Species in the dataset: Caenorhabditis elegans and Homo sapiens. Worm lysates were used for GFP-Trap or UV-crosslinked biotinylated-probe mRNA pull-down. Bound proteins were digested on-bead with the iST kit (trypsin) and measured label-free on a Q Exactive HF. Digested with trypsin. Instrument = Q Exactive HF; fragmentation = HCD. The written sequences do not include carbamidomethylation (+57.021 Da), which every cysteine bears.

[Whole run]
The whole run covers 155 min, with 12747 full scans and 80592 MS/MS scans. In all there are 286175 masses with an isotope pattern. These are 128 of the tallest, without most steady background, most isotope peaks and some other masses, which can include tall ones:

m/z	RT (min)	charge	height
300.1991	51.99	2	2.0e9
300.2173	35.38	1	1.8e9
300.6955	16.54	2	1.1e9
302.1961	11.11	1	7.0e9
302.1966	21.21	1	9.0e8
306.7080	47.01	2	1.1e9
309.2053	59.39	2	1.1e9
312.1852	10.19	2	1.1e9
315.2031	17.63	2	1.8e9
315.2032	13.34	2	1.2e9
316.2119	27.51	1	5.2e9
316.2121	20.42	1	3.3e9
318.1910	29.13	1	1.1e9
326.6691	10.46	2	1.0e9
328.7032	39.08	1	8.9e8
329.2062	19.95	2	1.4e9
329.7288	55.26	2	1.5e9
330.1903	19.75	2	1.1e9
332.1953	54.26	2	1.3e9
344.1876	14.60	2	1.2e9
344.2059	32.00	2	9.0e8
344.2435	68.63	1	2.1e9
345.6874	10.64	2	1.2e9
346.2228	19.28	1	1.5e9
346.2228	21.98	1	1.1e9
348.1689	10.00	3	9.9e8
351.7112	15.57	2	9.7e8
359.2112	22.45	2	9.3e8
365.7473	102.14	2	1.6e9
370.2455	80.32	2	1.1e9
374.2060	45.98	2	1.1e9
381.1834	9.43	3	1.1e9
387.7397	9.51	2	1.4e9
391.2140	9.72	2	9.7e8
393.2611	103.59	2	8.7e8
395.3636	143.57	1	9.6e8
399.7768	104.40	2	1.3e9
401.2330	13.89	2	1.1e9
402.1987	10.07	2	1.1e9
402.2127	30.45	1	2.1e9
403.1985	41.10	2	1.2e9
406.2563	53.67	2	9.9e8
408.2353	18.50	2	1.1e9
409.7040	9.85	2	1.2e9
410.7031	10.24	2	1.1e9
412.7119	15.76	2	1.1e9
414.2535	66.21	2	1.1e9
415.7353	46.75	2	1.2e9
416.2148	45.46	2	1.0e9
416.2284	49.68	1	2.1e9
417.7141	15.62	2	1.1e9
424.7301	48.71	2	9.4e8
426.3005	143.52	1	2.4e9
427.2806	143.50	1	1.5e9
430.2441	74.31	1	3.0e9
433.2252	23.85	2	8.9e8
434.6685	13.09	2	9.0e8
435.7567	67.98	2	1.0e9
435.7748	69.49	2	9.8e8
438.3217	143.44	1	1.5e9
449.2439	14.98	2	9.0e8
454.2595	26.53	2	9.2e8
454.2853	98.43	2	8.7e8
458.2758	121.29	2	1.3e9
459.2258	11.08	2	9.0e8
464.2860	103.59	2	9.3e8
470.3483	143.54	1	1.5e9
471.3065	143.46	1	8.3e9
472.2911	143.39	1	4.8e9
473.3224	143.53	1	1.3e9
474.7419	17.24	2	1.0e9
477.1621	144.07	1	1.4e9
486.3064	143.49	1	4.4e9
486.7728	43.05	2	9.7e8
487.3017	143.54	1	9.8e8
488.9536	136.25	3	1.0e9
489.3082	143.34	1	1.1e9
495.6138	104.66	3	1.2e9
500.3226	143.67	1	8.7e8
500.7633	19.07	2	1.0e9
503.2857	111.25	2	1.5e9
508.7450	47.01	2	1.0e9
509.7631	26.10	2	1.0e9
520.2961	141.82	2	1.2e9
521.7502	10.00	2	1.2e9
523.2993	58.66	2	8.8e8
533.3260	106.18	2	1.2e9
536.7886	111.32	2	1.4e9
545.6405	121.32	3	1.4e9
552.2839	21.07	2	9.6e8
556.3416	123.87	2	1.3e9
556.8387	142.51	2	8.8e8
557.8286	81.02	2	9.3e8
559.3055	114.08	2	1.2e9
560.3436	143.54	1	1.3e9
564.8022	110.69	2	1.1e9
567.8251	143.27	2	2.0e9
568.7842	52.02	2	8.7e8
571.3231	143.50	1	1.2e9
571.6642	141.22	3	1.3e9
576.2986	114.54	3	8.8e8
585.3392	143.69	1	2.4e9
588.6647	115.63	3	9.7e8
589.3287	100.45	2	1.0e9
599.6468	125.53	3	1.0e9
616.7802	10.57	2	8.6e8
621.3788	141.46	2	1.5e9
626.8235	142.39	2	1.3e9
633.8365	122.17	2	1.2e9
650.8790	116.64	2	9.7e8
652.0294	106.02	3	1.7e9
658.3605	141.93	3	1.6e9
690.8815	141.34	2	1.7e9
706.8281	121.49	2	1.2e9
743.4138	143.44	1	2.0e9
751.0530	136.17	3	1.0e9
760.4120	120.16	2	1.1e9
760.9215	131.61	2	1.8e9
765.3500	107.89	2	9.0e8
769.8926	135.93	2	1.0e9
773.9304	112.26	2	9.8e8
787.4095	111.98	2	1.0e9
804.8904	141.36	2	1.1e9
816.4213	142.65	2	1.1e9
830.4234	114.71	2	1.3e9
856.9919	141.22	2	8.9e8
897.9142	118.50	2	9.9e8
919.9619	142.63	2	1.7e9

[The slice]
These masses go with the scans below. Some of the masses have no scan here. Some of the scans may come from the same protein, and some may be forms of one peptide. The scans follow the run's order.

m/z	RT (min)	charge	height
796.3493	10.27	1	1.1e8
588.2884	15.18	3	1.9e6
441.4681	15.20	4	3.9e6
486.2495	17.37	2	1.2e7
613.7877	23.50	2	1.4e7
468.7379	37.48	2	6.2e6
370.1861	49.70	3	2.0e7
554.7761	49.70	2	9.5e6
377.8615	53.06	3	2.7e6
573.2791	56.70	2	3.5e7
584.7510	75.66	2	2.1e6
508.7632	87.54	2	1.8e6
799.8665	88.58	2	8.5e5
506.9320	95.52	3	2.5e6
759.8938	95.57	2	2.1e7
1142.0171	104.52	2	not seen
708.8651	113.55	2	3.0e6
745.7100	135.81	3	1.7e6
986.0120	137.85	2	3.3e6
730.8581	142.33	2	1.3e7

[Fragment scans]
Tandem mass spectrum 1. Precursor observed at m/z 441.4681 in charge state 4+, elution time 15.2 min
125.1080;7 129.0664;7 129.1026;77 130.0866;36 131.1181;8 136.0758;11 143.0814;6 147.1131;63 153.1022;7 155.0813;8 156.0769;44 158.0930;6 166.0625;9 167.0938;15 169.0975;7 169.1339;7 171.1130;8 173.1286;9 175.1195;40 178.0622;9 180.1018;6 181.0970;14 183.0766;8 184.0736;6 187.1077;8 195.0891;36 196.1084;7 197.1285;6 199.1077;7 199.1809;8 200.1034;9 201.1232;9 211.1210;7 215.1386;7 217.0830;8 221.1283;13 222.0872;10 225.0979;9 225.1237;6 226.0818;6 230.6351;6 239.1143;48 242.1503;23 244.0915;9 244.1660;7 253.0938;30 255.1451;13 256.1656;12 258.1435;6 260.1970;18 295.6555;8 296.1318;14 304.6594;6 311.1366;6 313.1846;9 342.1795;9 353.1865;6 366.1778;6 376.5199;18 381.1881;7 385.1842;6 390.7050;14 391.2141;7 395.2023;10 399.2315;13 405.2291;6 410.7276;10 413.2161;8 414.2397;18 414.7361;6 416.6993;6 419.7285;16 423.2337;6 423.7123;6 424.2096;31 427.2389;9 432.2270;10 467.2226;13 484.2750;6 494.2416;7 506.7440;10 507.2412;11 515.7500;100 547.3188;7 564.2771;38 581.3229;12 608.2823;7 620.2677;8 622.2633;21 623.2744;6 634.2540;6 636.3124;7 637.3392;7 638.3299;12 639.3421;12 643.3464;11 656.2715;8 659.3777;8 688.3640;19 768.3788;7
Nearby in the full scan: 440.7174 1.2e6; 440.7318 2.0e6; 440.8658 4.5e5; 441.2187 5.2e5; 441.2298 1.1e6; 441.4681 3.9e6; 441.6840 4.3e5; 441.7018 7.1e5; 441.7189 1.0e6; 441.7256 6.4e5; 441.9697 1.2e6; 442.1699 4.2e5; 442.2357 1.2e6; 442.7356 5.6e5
Ions assigned:
| m/z | ion |
|---|---|
| 175.1195 | y1 |
| 230.6351 | y3^2 |
| 416.6993 | y6^2 |
| 467.2226 | y7^2 |
| 515.7500 | y8^2 |
| 564.2771 | y9^2 |
| 376.5199 | y9^3 |
| 253.0938 | b2 |
| 381.1881 | b3 |
| 636.3124 | b6 |
| 158.0930 | y1-NH3 |
| 506.7440 | y8-H2O^2 |
| 507.2412 | y8-NH3^2 |
| 225.0979 | a2 |
| 313.1846 | KPS internal |
ID: DHKPSAPPTNEEERR (very high)
From: NADH dehydrogenase [ubiquinone] 1 beta subcomplex subunit 8, mitochondrial (ndub-8, Q9XWJ5)

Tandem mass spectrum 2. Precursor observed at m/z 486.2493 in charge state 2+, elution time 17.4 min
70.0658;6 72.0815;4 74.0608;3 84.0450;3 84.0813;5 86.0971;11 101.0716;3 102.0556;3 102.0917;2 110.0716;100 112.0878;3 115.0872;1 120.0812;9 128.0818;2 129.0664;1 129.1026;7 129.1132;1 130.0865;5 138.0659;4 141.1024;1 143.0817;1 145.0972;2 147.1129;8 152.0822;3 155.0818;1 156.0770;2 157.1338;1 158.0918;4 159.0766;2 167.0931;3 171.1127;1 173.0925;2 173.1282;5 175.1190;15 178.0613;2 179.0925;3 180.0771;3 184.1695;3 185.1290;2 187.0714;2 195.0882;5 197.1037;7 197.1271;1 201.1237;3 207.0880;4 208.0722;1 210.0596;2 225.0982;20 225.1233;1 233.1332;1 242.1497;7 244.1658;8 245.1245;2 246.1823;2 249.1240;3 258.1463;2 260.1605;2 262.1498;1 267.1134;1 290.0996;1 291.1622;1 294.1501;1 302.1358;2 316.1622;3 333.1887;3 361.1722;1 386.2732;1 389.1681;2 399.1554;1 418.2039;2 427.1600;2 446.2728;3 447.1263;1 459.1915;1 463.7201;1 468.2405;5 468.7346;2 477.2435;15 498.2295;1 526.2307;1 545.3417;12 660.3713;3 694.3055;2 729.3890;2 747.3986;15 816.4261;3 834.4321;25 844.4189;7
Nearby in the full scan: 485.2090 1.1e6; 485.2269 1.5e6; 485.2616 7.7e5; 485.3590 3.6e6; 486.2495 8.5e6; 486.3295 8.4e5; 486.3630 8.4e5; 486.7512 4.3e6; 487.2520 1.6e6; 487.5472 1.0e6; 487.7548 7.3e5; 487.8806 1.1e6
Ions assigned:
| m/z | ion |
|---|---|
| 175.1190 | y1 |
| 262.1498 | y2 |
| 333.1887 | y3 |
| 446.2728 | y4 |
| 545.3417 | y5 |
| 660.3713 | y6 |
| 747.3986 | y7 |
| 834.4321 | y8 |
| 225.0982 | b2 |
| 427.1600 | b4 |
| 526.2307 | b5 |
| 158.0918 | y1-NH3 |
| 245.1245 | y2-NH3 |
| 316.1622 | y3-NH3 |
| 729.3890 | y7-H2O |
| 816.4261 | y8-H2O |
| 207.0880 | b2-H2O |
| 197.1037 | a2 |
| 498.2295 | a5 |
| 477.2435 | p-H2O^2 |
| 157.1338 | LA-CO internal |
| 159.0766 | AS internal |
| 185.1290 | LA internal |
| 290.0996 | SSD internal |
| 302.1358 | SDV internal |
| 389.1681 | SSDV internal |
| 72.0815 | immonium V |
| 86.0971 | immonium L/I |
| 110.0716 | immonium H |
| 112.0878 | immonium R-NH3 |
| 129.1132 | immonium R |
ID: HSSDVLASR (very high)
From: Phospholipase A2 (CELE_F35C11.5, Q20022)

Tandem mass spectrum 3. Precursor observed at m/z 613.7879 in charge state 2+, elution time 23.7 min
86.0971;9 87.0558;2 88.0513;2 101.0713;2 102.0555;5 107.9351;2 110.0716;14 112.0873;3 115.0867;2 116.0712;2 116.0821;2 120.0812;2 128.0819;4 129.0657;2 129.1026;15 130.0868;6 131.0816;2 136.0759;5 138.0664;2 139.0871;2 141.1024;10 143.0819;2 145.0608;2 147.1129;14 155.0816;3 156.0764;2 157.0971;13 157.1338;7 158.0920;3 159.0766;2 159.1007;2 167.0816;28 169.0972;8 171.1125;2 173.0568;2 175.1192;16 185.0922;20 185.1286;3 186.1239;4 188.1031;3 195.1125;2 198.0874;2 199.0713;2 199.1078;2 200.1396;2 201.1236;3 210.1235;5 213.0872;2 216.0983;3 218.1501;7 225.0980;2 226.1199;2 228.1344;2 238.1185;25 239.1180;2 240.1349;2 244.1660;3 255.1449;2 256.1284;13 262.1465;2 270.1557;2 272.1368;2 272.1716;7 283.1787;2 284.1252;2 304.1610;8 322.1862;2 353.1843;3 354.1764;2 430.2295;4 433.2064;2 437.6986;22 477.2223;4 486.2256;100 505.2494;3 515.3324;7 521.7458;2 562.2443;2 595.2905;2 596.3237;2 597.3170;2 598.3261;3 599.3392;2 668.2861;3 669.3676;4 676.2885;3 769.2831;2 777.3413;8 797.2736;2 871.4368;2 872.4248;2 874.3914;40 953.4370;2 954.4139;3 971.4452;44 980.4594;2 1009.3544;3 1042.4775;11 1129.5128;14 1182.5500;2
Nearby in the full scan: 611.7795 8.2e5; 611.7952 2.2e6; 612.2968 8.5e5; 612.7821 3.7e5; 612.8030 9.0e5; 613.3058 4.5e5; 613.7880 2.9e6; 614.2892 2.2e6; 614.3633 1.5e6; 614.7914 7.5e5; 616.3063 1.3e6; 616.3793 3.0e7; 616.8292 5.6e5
Ions assigned:
| m/z | ion |
|---|---|
| 175.1192 | y1 |
| 304.1610 | y2 |
| 433.2064 | y3 |
| 562.2443 | y4 |
| 676.2885 | y5 |
| 777.3413 | y6 |
| 874.3914 | y7 |
| 437.6986 | y7^2 |
| 971.4452 | y8 |
| 486.2256 | y8^2 |
| 1042.4775 | y9 |
| 521.7458 | y9^2 |
| 1129.5128 | y10 |
| 185.0922 | b2 |
| 256.1284 | b3 |
| 353.1843 | b4 |
| 158.0920 | y1-NH3 |
| 953.4370 | y8-H2O |
| 954.4139 | y8-NH3 |
| 477.2223 | y8-H2O^2 |
| 167.0816 | b2-H2O |
| 238.1185 | b3-H2O |
| 157.0971 | a2 |
| 228.1344 | a3 |
| 131.0816 | SA-CO internal |
| 141.1024 | AP-CO internal |
| 159.0766 | SA internal |
| 169.0972 | AP internal |
| 171.1125 | PT-CO internal |
| 188.1031 | TN-CO internal |
| 195.1125 | PP internal |
| 198.0874 | TN-H2O internal |
| 199.1078 | PT internal |
| 216.0983 | TN internal |
| 668.2861 | PPTNEE internal |
| 87.0558 | immonium N |
| 102.0555 | immonium E |
| 112.0873 | immonium R-NH3 |
ID: PSAPPTNEEER (very high)
From: NADH dehydrogenase [ubiquinone] 1 beta subcomplex subunit 8, mitochondrial (ndub-8, Q9XWJ5)

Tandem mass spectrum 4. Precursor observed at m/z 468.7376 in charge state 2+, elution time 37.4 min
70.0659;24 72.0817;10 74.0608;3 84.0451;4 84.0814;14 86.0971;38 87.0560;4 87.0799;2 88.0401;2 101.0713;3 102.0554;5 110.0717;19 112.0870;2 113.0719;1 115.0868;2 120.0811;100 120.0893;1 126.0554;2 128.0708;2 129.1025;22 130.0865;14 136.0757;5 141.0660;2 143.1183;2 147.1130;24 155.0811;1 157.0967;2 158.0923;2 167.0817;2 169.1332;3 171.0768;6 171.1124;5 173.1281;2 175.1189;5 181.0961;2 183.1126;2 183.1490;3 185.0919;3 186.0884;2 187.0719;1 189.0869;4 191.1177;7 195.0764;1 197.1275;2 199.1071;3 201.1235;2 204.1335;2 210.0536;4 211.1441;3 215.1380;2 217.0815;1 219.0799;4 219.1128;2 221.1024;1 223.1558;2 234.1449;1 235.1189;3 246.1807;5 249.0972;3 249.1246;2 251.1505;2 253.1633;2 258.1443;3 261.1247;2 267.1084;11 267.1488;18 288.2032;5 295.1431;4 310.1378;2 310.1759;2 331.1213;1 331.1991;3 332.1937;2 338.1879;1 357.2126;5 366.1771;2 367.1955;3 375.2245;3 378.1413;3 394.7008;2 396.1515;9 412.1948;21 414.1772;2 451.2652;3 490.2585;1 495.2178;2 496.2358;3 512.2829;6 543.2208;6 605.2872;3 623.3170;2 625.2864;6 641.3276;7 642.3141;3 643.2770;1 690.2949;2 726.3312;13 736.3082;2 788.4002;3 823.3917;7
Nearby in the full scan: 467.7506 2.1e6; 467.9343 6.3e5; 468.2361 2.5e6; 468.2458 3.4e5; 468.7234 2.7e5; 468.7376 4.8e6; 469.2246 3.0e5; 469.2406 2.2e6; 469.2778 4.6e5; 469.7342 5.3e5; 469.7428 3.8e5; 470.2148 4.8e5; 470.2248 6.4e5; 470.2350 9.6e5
Ions assigned:
| m/z | ion |
|---|---|
| 147.1130 | y1 |
| 310.1759 | y2 |
| 367.1955 | y3 |
| 496.2358 | y4 |
| 625.2864 | y5 |
| 726.3312 | y6 |
| 412.1948 | y7^2 |
| 211.1441 | b2 |
| 129.1025 | y1-H2O |
| 130.0865 | y1-NH3 |
| 183.1490 | a2 |
| 70.0659 | immonium P |
| 74.0608 | immonium T |
| 84.0451 | immonium E-H2O |
| 84.0814 | immonium K-NH3 |
| 86.0971 | immonium L/I |
| 102.0554 | immonium E |
| 136.0757 | immonium Y |
ID: LPTEEGYK (very high)
From: Phospholipase A2 (CELE_F35C11.5, Q20022)

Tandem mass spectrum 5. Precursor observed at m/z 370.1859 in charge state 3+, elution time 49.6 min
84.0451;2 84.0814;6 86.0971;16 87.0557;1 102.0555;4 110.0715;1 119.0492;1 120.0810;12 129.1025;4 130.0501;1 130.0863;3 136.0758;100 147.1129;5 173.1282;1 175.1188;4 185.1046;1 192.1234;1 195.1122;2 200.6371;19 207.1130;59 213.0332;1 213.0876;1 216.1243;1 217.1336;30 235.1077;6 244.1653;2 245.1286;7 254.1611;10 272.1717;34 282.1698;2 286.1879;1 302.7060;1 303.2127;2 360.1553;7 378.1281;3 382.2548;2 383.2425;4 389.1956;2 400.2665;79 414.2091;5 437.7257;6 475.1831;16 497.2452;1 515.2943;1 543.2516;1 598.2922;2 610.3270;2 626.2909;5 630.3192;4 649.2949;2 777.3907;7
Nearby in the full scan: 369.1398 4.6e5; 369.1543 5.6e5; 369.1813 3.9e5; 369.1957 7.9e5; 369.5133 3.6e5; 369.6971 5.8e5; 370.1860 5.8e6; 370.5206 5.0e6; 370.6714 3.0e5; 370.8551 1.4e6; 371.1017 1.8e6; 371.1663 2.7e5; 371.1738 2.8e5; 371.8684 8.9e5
Ions assigned:
| m/z | ion |
|---|---|
| 147.1129 | y1 |
| 303.2127 | y2 |
| 400.2665 | y3 |
| 200.6371 | y3^2 |
| 515.2943 | y4 |
| 630.3192 | y5 |
| 777.3907 | y6 |
| 389.1956 | y6^2 |
| 437.7257 | y7^2 |
| 235.1077 | b2 |
| 129.1025 | y1-H2O |
| 130.0863 | y1-NH3 |
| 286.1879 | y2-NH3 |
| 382.2548 | y3-H2O |
| 383.2425 | y3-NH3 |
| 192.1234 | y3-NH3^2 |
| 207.1130 | a2 |
| 213.0876 | DP internal |
| 217.1336 | PF-CO internal |
| 245.1286 | PF internal |
| 254.1611 | PR internal |
| 360.1553 | PFD internal |
| 378.1281 | FDD internal |
| 475.1831 | PFDD internal |
| 84.0814 | immonium K-NH3 |
| 120.0810 | immonium F |
| 136.0758 | immonium Y |
ID: AYPFDDPRK (very high)
From: NADH dehydrogenase [ubiquinone] 1 beta subcomplex subunit 8, mitochondrial (ndub-8, Q9XWJ5)

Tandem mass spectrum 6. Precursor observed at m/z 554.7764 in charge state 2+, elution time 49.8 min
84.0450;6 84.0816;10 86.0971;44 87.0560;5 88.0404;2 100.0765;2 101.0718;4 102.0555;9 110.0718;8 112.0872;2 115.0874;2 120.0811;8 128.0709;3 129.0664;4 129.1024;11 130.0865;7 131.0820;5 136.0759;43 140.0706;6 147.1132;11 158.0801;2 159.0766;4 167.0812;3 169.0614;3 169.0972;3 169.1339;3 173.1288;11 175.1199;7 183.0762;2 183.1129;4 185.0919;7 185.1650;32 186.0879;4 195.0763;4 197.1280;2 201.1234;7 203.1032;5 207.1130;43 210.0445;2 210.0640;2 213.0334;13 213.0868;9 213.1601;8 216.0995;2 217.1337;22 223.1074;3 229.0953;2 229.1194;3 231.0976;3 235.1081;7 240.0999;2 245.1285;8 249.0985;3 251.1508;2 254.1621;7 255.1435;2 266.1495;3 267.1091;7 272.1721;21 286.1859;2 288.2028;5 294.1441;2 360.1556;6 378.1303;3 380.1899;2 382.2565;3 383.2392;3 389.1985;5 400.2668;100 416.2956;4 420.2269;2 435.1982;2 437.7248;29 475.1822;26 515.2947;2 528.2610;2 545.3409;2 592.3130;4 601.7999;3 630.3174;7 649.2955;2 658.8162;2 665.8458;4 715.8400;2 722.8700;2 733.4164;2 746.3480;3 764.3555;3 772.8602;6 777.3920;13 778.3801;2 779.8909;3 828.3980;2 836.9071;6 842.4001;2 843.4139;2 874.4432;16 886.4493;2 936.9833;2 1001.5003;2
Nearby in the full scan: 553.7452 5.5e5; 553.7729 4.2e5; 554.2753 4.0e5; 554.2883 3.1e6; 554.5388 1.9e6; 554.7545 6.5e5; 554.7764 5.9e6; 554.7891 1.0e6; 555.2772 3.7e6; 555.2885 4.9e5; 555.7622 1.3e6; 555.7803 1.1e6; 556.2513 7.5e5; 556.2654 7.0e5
Same neutral mass as scan 5, at another charge and at about the same time. Shared peaks include that scan's b2, y1, y3, y4, y5, y6, y6^2 and y7^2.
Ions assigned:
| m/z | ion |
|---|---|
| 147.1132 | y1 |
| 400.2668 | y3 |
| 515.2947 | y4 |
| 630.3174 | y5 |
| 777.3920 | y6 |
| 389.1985 | y6^2 |
| 874.4432 | y7 |
| 437.7248 | y7^2 |
| 235.1081 | b2 |
| 129.1024 | y1-H2O |
| 130.0865 | y1-NH3 |
| 286.1859 | y2-NH3 |
| 382.2565 | y3-H2O |
| 383.2392 | y3-NH3 |
| 380.1899 | y6-H2O^2 |
| 207.1130 | a2 |
| 360.1556 | PFD internal |
| 378.1303 | FDD internal |
| 475.1822 | PFDD internal |
| 84.0816 | immonium K-NH3 |
| 88.0404 | immonium D |
| 112.0872 | immonium R-NH3 |
| 120.0811 | immonium F |
| 136.0759 | immonium Y |
ID: AYPFDDPRK (very high)
From: NADH dehydrogenase [ubiquinone] 1 beta subcomplex subunit 8, mitochondrial (ndub-8, Q9XWJ5)

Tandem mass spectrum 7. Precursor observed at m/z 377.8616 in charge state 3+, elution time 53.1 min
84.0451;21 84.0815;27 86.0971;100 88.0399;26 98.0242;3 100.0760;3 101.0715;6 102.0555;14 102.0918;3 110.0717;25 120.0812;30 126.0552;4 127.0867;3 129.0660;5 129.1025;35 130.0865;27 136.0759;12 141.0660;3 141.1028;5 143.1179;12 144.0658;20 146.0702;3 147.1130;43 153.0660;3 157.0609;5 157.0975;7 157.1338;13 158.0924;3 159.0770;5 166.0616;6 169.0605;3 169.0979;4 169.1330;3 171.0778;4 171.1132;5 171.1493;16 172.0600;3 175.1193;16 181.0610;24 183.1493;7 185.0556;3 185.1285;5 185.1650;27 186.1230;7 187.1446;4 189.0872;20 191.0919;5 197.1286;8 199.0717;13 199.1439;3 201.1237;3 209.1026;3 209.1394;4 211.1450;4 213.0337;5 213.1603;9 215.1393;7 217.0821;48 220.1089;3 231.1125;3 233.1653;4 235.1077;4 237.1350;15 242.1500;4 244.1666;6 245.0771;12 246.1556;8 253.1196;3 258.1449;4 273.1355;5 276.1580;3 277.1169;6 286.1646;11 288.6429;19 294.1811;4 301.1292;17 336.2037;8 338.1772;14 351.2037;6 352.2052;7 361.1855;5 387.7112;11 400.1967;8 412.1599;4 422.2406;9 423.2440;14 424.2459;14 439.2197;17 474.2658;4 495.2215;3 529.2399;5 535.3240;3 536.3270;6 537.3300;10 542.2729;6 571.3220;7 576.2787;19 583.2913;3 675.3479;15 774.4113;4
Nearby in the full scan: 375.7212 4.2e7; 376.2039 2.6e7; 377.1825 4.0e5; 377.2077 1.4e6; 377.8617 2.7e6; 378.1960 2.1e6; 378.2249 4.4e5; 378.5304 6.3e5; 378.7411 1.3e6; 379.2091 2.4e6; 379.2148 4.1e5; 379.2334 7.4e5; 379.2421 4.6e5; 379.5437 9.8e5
Ions assigned:
| m/z | ion |
|---|---|
| 147.1130 | y1 |
| 276.1580 | y2 |
| 439.2197 | y3 |
| 576.2787 | y4 |
| 288.6429 | y4^2 |
| 675.3479 | y5 |
| 338.1772 | y5^2 |
| 774.4113 | y6 |
| 387.7112 | y6^2 |
| 245.0771 | b2 |
| 129.1025 | y1-H2O |
| 130.0865 | y1-NH3 |
| 258.1449 | y2-H2O |
| 88.0399 | a1 |
| 217.0821 | a2 |
| 336.2037 | VVH internal |
| 400.1967 | VHY internal |
| 529.2399 | VHYE internal |
| 84.0451 | immonium E-H2O |
| 84.0815 | immonium K-NH3 |
| 86.0971 | immonium L/I |
| 102.0555 | immonium E |
| 110.0717 | immonium H |
| 136.0759 | immonium Y |
ID: DELVVHYEK (very high)
From: J domain-containing protein (dnj-23, Q22751)

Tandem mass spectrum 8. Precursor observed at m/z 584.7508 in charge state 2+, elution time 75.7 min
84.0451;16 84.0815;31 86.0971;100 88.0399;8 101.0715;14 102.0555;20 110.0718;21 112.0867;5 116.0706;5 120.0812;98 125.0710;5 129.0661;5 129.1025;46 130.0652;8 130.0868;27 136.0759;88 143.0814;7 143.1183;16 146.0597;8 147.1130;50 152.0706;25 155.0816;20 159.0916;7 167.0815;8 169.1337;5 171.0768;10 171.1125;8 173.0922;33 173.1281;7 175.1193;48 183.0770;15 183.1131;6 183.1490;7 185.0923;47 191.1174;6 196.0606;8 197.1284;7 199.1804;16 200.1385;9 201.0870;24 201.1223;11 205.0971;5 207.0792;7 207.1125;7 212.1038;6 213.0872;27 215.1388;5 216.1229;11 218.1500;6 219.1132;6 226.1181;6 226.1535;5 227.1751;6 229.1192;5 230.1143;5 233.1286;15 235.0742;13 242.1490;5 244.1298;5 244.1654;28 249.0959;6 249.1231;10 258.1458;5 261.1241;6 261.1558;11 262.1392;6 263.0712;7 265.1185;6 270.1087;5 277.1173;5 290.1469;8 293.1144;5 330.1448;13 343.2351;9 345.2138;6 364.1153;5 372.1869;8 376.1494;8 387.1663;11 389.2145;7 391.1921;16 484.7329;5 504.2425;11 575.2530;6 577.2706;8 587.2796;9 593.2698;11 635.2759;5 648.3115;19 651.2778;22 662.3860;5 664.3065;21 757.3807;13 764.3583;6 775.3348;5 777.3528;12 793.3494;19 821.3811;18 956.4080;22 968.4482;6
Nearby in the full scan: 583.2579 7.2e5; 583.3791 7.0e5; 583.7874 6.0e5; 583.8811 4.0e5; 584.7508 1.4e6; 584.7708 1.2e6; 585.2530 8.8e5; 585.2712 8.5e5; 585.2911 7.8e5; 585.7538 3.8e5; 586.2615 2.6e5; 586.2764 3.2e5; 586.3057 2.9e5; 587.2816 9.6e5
Ions assigned:
| m/z | ion |
|---|---|
| 175.1193 | y1 |
| 290.1469 | y2 |
| 391.1921 | y3 |
| 593.2698 | y4 |
| 664.3065 | y5 |
| 793.3494 | y6 |
| 956.4080 | y7 |
| 213.0872 | b2 |
| 376.1494 | b3 |
| 575.2530 | y4-H2O |
| 775.3348 | y6-H2O |
| 88.0399 | a1 |
| 185.0923 | a2 |
| 84.0451 | immonium E-H2O |
| 102.0555 | immonium E |
| 112.0867 | immonium R-NH3 |
| 136.0759 | immonium Y |
| 159.0916 | immonium W |
ID: DPYEAW(ox)TDR (moderate)
From: NADH dehydrogenase [ubiquinone] 1 beta subcomplex subunit 8, mitochondrial (ndub-8, Q9XWJ5), if the peptide is right

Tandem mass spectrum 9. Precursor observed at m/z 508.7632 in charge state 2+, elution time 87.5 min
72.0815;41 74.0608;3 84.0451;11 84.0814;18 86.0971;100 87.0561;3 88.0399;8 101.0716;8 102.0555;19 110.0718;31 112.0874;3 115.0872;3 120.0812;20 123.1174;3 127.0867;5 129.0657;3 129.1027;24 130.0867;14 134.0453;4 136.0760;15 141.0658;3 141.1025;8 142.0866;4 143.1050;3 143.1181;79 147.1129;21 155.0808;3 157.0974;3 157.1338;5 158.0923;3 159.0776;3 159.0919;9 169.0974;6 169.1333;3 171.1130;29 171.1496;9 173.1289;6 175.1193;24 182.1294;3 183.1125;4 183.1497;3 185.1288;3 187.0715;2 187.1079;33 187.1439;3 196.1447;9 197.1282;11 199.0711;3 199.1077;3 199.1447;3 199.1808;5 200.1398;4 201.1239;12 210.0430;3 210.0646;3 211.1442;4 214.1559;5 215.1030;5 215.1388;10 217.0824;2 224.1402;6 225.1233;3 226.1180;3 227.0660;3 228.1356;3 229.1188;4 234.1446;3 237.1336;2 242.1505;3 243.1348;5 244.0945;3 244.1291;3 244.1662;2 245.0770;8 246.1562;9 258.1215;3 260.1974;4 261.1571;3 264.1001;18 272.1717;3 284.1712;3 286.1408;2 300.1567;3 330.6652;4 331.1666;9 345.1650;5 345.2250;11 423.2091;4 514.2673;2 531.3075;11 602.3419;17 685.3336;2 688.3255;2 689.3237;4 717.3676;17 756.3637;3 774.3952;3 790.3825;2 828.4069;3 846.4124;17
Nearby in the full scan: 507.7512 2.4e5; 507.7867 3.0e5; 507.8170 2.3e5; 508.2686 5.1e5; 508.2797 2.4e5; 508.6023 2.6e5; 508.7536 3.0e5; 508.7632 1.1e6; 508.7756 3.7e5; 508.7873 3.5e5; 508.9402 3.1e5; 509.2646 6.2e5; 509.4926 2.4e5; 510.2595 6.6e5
Ions assigned:
| m/z | ion |
|---|---|
| 175.1193 | y1 |
| 246.1562 | y2 |
| 345.2250 | y3 |
| 531.3075 | y4 |
| 602.3419 | y5 |
| 717.3676 | y6 |
| 846.4124 | y7 |
| 171.1130 | b2 |
| 300.1567 | b3 |
| 158.0923 | y1-NH3 |
| 828.4069 | y7-H2O |
| 143.1181 | a2 |
| 159.0776 | DA-CO internal |
| 187.0715 | DA internal |
| 215.1388 | LE-CO internal |
| 217.0824 | ED-CO internal |
| 225.1233 | LE-H2O internal |
| 227.0660 | ED-H2O internal |
| 243.1348 | LE internal |
| 245.0770 | ED internal |
| 72.0815 | immonium V |
| 84.0451 | immonium E-H2O |
| 86.0971 | immonium L/I |
| 88.0399 | immonium D |
| 102.0555 | immonium E |
| 112.0874 | immonium R-NH3 |
| 159.0919 | immonium W |
ID: GLEDAWVAR (very high)
From: Spectrin alpha chain (spc-1, Q21408)

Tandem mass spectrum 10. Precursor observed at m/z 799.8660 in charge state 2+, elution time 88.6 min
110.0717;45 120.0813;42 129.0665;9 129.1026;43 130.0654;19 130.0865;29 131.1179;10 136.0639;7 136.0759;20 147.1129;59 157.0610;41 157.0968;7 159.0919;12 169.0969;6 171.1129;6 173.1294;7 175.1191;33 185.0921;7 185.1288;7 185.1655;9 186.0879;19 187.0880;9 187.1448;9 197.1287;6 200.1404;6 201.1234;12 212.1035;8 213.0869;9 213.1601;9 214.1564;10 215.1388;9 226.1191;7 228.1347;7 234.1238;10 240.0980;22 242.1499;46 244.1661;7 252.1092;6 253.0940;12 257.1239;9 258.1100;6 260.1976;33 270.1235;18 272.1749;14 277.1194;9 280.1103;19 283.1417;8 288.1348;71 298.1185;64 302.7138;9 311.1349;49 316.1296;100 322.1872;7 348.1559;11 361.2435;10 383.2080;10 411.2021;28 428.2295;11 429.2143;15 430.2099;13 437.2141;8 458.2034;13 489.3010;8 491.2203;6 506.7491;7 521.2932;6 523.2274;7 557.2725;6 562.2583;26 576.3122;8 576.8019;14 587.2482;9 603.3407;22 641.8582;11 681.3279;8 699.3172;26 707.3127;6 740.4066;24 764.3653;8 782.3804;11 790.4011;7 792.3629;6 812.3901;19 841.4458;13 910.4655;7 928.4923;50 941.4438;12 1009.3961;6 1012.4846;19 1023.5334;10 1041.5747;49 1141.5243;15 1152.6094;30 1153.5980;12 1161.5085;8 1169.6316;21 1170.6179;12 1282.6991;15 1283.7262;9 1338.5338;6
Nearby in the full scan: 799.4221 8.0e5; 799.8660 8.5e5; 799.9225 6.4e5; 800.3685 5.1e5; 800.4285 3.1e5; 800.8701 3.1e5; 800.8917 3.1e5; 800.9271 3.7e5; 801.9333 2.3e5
Ions assigned:
| m/z | ion |
|---|---|
| 175.1191 | y1 |
| 491.2203 | y4 |
| 562.2583 | y5 |
| 699.3172 | y6 |
| 941.4438 | y8 |
| 1012.4846 | y9 |
| 506.7491 | y9^2 |
| 1141.5243 | y10 |
| 240.0980 | b2 |
| 311.1349 | b3 |
| 458.2034 | b4 |
| 587.2482 | b5 |
| 212.1035 | a2 |
| 283.1417 | a3 |
| 430.2099 | a4 |
| 322.1872 | LHA internal |
| 348.1559 | AFE internal |
| 110.0717 | immonium H |
| 120.0813 | immonium F |
ID: (pyro)-QQAFEAELHANSDR (very high)
From: Spectrin alpha chain (spc-1, Q21408)
Likely also present: EWIQLSTHNQTLK [z=2] - y1 147.1129, y2 260.1976, b2 316.1296, y3 361.2435, b3 429.2143, y4 489.3010, b4 557.2725, y6 740.4066, y9 1041.5747, y10 1169.6316

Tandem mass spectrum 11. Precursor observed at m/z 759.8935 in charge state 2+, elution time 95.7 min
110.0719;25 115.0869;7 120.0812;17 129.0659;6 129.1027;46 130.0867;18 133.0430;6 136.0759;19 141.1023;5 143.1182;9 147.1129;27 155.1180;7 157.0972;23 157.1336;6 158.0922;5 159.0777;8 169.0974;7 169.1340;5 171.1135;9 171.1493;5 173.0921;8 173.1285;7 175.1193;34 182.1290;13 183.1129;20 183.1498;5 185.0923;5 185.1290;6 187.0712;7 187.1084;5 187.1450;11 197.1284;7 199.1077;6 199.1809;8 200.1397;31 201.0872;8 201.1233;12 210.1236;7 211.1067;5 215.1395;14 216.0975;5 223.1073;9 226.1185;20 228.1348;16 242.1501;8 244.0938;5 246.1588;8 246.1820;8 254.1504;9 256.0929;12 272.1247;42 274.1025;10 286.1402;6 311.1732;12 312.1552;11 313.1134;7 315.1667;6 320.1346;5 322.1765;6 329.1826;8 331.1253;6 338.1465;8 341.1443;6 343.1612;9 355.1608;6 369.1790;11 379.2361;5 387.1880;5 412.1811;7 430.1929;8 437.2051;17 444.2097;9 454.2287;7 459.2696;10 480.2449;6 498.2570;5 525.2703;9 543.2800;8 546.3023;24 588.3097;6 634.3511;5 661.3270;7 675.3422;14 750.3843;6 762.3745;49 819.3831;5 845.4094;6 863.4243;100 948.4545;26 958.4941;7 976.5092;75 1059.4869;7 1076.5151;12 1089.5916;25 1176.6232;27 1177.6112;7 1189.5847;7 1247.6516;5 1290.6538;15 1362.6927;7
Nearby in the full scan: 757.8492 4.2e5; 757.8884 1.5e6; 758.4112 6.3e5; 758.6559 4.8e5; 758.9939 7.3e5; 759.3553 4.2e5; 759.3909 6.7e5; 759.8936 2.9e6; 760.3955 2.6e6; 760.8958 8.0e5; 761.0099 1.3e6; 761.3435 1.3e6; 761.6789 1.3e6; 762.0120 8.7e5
Ions assigned:
| m/z | ion |
|---|---|
| 175.1193 | y1 |
| 246.1588 | y2 |
| 459.2696 | y4 |
| 588.3097 | y5 |
| 675.3422 | y6 |
| 762.3745 | y7 |
| 863.4243 | y8 |
| 976.5092 | y9 |
| 1089.5916 | y10 |
| 1176.6232 | y11 |
| 1247.6516 | y12 |
| 1362.6927 | y13 |
| 157.0972 | b2 |
| 272.1247 | b3 |
| 343.1612 | b4 |
| 430.1929 | b5 |
| 543.2800 | b6 |
| 158.0922 | y1-NH3 |
| 845.4094 | y8-H2O |
| 958.4941 | y9-H2O |
| 480.2449 | y9-NH3^2 |
| 412.1811 | b5-H2O |
| 525.2703 | b6-H2O |
| 129.1027 | a2 |
| 315.1667 | a4 |
| 143.1182 | VA-CO internal |
| 159.0777 | AS internal |
| 171.1135 | VA internal |
| 173.1285 | SL-CO internal |
| 183.1129 | SL-H2O internal |
| 187.0712 | DA internal |
| 187.1450 | IT-CO internal |
| 197.1284 | IT-H2O internal |
| 201.1233 | SL internal |
| 215.1395 | IT internal |
| 216.0975 | EN-CO internal |
| 244.0938 | EN internal |
| 256.0929 | DAS-H2O internal |
| 274.1025 | DAS internal |
| 286.1402 | VDA internal |
| 313.1134 | SEN-H2O internal |
| 331.1253 | SEN internal |
| 387.1880 | DASL internal |
ID: GVDASLITSSENVAR (very high)
From: CUE domain-containing protein (CELE_Y71F9AL.9, Q9N4I3)

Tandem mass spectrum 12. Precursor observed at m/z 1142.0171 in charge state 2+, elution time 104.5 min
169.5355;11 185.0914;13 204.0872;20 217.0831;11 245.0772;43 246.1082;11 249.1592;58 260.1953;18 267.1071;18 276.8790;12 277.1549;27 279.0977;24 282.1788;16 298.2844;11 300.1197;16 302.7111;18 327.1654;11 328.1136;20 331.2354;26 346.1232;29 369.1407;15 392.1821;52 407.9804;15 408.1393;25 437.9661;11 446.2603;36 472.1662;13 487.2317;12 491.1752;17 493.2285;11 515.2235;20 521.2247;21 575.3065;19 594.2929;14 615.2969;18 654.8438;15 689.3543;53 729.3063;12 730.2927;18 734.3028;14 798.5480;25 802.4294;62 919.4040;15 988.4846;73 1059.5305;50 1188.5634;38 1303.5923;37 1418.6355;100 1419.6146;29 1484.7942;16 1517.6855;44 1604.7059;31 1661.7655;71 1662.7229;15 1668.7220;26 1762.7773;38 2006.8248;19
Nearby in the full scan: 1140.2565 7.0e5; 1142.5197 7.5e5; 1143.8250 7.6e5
Ions assigned:
| m/z | ion |
|---|---|
| 260.1953 | y2 |
| 331.2354 | y3 |
| 446.2603 | y4 |
| 575.3065 | y5 |
| 689.3543 | y6 |
| 802.4294 | y7 |
| 988.4846 | y9 |
| 1059.5305 | y10 |
| 1188.5634 | y11 |
| 1303.5923 | y12 |
| 1418.6355 | y13 |
| 1517.6855 | y14 |
| 1604.7059 | y15 |
| 1661.7655 | y16 |
| 1762.7773 | y17 |
| 277.1549 | b2 |
| 392.1821 | b3 |
| 521.2247 | b4 |
| 2006.8248 | b19-NH3 |
| 249.1592 | a2 |
| 493.2285 | a4 |
| 217.0831 | DE-CO internal |
| 245.0772 | DE internal |
| 246.1082 | TGS internal |
| 279.0977 | YD internal |
| 328.1136 | DET-H2O internal |
| 346.1232 | DET internal |
| 408.1393 | YDE internal |
ID: IYDETGSVDDEAGELNEDALK (very high)
From: J domain-containing protein (dnj-23, Q22751)

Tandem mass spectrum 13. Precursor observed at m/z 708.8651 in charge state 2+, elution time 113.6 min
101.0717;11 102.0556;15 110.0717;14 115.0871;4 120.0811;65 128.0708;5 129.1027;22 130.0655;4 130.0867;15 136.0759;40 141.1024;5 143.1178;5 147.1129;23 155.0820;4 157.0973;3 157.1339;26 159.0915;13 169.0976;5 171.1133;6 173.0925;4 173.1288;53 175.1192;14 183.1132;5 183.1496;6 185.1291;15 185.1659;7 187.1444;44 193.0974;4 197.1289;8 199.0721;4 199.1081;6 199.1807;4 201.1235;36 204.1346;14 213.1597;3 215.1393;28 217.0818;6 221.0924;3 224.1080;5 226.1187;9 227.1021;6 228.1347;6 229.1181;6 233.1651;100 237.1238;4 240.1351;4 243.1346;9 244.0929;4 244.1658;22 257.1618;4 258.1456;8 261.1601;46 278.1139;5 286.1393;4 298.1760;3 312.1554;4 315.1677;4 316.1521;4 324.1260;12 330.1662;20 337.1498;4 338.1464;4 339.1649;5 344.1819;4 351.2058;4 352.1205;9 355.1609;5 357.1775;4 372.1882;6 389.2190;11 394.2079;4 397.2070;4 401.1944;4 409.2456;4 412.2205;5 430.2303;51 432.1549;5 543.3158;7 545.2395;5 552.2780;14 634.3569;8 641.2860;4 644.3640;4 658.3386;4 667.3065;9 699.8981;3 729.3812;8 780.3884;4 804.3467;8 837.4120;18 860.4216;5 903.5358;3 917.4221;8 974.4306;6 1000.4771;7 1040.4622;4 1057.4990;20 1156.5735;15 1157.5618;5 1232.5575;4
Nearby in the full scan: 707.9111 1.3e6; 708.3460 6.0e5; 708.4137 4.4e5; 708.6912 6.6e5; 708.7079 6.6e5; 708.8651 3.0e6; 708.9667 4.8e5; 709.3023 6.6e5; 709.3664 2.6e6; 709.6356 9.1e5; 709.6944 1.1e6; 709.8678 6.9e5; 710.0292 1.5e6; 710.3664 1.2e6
Ions assigned:
| m/z | ion |
|---|---|
| 147.1129 | y1 |
| 389.2190 | y3 |
| 552.2780 | y4 |
| 667.3065 | y5 |
| 780.3884 | y6 |
| 837.4120 | y7 |
| 1000.4771 | y8 |
| 1057.4990 | y9 |
| 1156.5735 | y10 |
| 261.1601 | b2 |
| 129.1027 | y1-H2O |
| 130.0867 | y1-NH3 |
| 257.1618 | y2-H2O |
| 258.1456 | y2-NH3 |
| 372.1882 | y3-NH3 |
| 1040.4622 | y9-NH3 |
| 233.1651 | a2 |
| 278.1139 | GYG internal |
| 286.1393 | GLD internal |
| 101.0717 | immonium Q |
| 120.0811 | immonium F |
| 136.0759 | immonium Y |
ID: FIVGYGLDYNQK (very high)
From: Hypoxanthine phosphoribosyltransferase (hprt-1, Q9NF11)

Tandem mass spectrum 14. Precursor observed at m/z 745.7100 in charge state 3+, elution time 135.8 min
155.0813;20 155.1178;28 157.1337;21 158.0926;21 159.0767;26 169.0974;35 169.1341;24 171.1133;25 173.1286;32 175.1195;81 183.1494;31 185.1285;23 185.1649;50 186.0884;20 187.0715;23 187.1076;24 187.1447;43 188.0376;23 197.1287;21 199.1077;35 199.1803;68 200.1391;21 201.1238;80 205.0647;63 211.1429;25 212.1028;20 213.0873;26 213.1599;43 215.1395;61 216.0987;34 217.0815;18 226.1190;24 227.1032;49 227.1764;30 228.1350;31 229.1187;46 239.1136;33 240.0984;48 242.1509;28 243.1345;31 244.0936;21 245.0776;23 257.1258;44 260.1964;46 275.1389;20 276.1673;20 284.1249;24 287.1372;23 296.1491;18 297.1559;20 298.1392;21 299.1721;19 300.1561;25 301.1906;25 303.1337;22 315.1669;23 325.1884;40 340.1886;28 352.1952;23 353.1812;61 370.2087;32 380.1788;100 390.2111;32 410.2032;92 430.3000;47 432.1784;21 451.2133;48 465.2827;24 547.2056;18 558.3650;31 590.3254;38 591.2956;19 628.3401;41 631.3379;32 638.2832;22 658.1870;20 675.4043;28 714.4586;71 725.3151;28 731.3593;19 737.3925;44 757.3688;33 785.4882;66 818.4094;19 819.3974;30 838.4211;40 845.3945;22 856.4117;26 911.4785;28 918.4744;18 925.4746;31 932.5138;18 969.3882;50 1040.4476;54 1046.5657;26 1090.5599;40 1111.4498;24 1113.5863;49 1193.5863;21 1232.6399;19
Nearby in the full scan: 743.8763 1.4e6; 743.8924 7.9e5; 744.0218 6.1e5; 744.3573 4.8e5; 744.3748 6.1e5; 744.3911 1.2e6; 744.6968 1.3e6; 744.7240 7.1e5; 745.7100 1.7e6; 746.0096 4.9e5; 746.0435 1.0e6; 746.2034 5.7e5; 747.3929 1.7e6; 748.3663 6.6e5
Ions assigned:
| m/z | ion |
|---|---|
| 260.1964 | y2 |
| 187.1447 | y3^2 |
| 430.3000 | y4 |
| 558.3650 | y5 |
| 714.4586 | y7 |
| 785.4882 | y8 |
| 932.5138 | y9 |
| 1046.5657 | y10 |
| 1232.6399 | y12 |
| 257.1258 | b2 |
| 370.2087 | b3 |
| 856.4117 | b8 |
| 239.1136 | b2-H2O |
| 240.0984 | b2-NH3 |
| 352.1952 | b3-H2O |
| 353.1812 | b3-NH3 |
| 465.2827 | b4-H2O |
| 838.4211 | b8-H2O |
| 228.1350 | AGV internal |
| 299.1721 | QGL internal |
ID: QQILGSDNFGENM(ox)AGVQGLLK (very high)
From: Spectrin alpha chain (spc-1, Q21408)

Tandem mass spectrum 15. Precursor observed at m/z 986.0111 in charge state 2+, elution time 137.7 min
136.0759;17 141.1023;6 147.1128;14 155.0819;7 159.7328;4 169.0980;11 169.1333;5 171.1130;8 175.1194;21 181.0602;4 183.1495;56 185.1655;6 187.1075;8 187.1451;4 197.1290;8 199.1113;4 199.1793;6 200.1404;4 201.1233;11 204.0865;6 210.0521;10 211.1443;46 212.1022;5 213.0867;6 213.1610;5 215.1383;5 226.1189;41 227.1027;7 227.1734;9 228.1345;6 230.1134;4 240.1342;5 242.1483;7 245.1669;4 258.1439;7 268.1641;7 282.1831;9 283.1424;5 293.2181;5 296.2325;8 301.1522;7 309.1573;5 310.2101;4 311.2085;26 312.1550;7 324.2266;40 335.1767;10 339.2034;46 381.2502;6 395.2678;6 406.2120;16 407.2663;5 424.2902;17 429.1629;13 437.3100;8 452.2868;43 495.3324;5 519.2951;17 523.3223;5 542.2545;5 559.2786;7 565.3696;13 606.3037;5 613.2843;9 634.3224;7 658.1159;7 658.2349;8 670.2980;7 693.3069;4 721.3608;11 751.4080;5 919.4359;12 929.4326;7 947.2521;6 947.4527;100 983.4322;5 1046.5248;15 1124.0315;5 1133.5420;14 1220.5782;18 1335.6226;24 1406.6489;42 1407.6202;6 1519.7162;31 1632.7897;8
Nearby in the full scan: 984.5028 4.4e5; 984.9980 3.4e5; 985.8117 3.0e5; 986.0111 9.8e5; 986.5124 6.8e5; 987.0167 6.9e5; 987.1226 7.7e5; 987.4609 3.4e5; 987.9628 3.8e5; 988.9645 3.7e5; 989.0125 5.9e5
Ions assigned:
| m/z | ion |
|---|---|
| 147.1128 | y1 |
| 335.1767 | y3 |
| 406.2120 | y4 |
| 519.2951 | y5 |
| 634.3224 | y6 |
| 721.3608 | y7 |
| 947.4527 | y9 |
| 1046.5248 | y10 |
| 1133.5420 | y11 |
| 1220.5782 | y12 |
| 1335.6226 | y13 |
| 1406.6489 | y14 |
| 1519.7162 | y15 |
| 226.1189 | b3 |
| 339.2034 | b4 |
| 452.2868 | b5 |
| 565.3696 | b6 |
| 929.4326 | y9-H2O |
| 311.2085 | a4 |
| 424.2902 | a5 |
| 141.1023 | AP-CO internal |
| 169.0980 | AP internal |
| 169.1333 | VP-CO internal |
| 183.1495 | PI-CO internal |
| 187.1075 | SV internal |
| 197.1290 | VP internal |
| 199.1793 | II-CO internal |
| 211.1443 | PI internal |
| 227.1027 | PE internal |
| 227.1734 | II internal |
| 242.1483 | LAG internal |
| 282.1831 | API internal |
| 324.2266 | PII internal |
| 395.2678 | APII internal |
| 429.1629 | PESD internal |
| 437.3100 | PIII internal |
| 613.2843 | PESDLA internal |
ID: GAPIIIADSSVPESDLAGMK (very high)
From: glutamine--fructose-6-phosphate transaminase (isomerizing) (gfat-2, Q19699)

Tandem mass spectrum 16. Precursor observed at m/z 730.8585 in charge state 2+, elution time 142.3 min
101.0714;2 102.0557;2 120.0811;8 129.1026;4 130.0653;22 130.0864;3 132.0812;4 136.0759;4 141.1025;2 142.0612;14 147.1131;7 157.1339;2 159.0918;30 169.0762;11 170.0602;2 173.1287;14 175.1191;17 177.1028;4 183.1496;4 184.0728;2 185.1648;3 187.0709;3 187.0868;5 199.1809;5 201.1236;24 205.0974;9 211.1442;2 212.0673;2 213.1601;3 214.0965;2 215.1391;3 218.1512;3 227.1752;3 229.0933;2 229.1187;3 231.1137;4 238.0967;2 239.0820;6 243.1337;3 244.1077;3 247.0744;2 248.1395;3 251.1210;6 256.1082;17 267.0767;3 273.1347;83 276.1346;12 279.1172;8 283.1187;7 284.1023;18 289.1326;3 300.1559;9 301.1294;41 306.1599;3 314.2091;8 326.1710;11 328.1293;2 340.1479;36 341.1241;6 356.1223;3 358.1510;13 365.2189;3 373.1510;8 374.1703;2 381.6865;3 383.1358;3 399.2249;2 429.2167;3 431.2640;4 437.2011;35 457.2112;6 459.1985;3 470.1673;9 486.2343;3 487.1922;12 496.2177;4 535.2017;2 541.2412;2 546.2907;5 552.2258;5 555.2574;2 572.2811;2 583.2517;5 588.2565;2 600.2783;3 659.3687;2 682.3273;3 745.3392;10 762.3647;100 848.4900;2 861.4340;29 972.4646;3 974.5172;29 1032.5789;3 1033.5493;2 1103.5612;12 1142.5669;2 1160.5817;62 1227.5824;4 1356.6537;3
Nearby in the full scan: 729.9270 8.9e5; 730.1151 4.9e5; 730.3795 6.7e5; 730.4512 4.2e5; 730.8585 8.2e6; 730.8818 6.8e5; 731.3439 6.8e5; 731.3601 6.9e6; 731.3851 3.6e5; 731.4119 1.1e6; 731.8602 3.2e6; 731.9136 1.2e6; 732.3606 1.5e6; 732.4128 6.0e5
Ions assigned:
| m/z | ion |
|---|---|
| 175.1191 | y1 |
| 306.1599 | y2 |
| 437.2011 | y3 |
| 552.2258 | y4 |
| 762.3647 | y6 |
| 381.6865 | y6^2 |
| 861.4340 | y7 |
| 974.5172 | y8 |
| 1103.5612 | y9 |
| 1160.5817 | y10 |
| 301.1294 | b2 |
| 358.1510 | b3 |
| 487.1922 | b4 |
| 600.2783 | b5 |
| 289.1326 | y2-NH3 |
| 535.2017 | y4-NH3 |
| 745.3392 | y6-NH3 |
| 1142.5669 | y10-H2O |
| 572.2811 | y10-NH3^2 |
| 283.1187 | b2-H2O |
| 284.1023 | b2-NH3 |
| 341.1241 | b3-NH3 |
| 470.1673 | b4-NH3 |
| 583.2517 | b5-NH3 |
| 273.1347 | a2 |
| 459.1985 | a4 |
| 183.1496 | PI-CO internal |
| 185.1648 | LV-CO internal |
| 187.0709 | GE internal |
| 201.1236 | ID-CO internal |
| 211.1442 | PI internal |
| 213.1601 | LV internal |
| 215.1391 | EL-CO internal |
| 229.1187 | ID internal |
| 243.1337 | EL internal |
| 244.1077 | WG internal |
| 247.0744 | DM internal |
| 300.1559 | GEL internal |
| 326.1710 | PID internal |
| 373.1510 | WGE internal |
| 399.2249 | GELV internal |
| 457.2112 | PIDM internal |
| 486.2343 | WGEL internal |
| 588.2565 | PIDMM internal |
| 102.0557 | immonium E |
| 159.0918 | immonium W |
ID: NWGELVPIDMMR (very high)
From: NADH dehydrogenase [ubiquinone] 1 beta subcomplex subunit 8, mitochondrial (ndub-8, Q9XWJ5)

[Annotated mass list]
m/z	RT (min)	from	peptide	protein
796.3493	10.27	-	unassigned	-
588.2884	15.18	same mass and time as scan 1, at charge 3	DHKPSAPPTNEEERR	ndub-8
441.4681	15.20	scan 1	DHKPSAPPTNEEERR	ndub-8
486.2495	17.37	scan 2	HSSDVLASR	Phospholipase A2 (Q20022)
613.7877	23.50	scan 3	PSAPPTNEEER	ndub-8
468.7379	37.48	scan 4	LPTEEGYK	Phospholipase A2 (Q20022)
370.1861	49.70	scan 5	AYPFDDPRK	ndub-8
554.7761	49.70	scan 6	AYPFDDPRK	ndub-8
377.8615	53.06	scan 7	DELVVHYEK	dnj-23
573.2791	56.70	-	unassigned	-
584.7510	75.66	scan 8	DPYEAW(ox)TDR (uncertain)	ndub-8, if the peptide is right
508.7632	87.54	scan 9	GLEDAWVAR	spc-1
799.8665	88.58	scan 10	(pyro)-QQAFEAELHANSDR	spc-1
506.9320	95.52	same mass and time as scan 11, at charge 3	GVDASLITSSENVAR	CUE domain-containing protein (Q9N4I3)
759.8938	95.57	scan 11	GVDASLITSSENVAR	CUE domain-containing protein (Q9N4I3)
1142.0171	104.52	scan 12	IYDETGSVDDEAGELNEDALK	dnj-23
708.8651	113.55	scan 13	FIVGYGLDYNQK	hprt-1
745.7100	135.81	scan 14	QQILGSDNFGENM(ox)AGVQGLLK	spc-1
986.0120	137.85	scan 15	GAPIIIADSSVPESDLAGMK	gfat-2
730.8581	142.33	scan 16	NWGELVPIDMMR	ndub-8

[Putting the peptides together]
- Scans 1, 3, 5, 6 and 16: 4 peptides of NADH dehydrogenase [ubiquinone] 1 beta subcomplex subunit 8, mitochondrial (ndub-8, Q9XWJ5). These scans cover residues 53-67, 120-131 and 196-204 of its 215 residues. Scan 8 may belong here too.
- Scans 2 and 4: 2 peptides of Phospholipase A2 (CELE_F35C11.5, Q20022). These scans cover residues 110-117 and 235-243 of its 305 residues.
- Scans 7 and 12: 2 peptides of J domain-containing protein (dnj-23, Q22751). These scans cover residues 78-98 and 127-135 of its 242 residues.
- Scans 9, 10 and 14: 3 peptides of Spectrin alpha chain (spc-1, Q21408). These scans cover residues 1393-1401, 1554-1567 and 1855-1875 of its 2432 residues.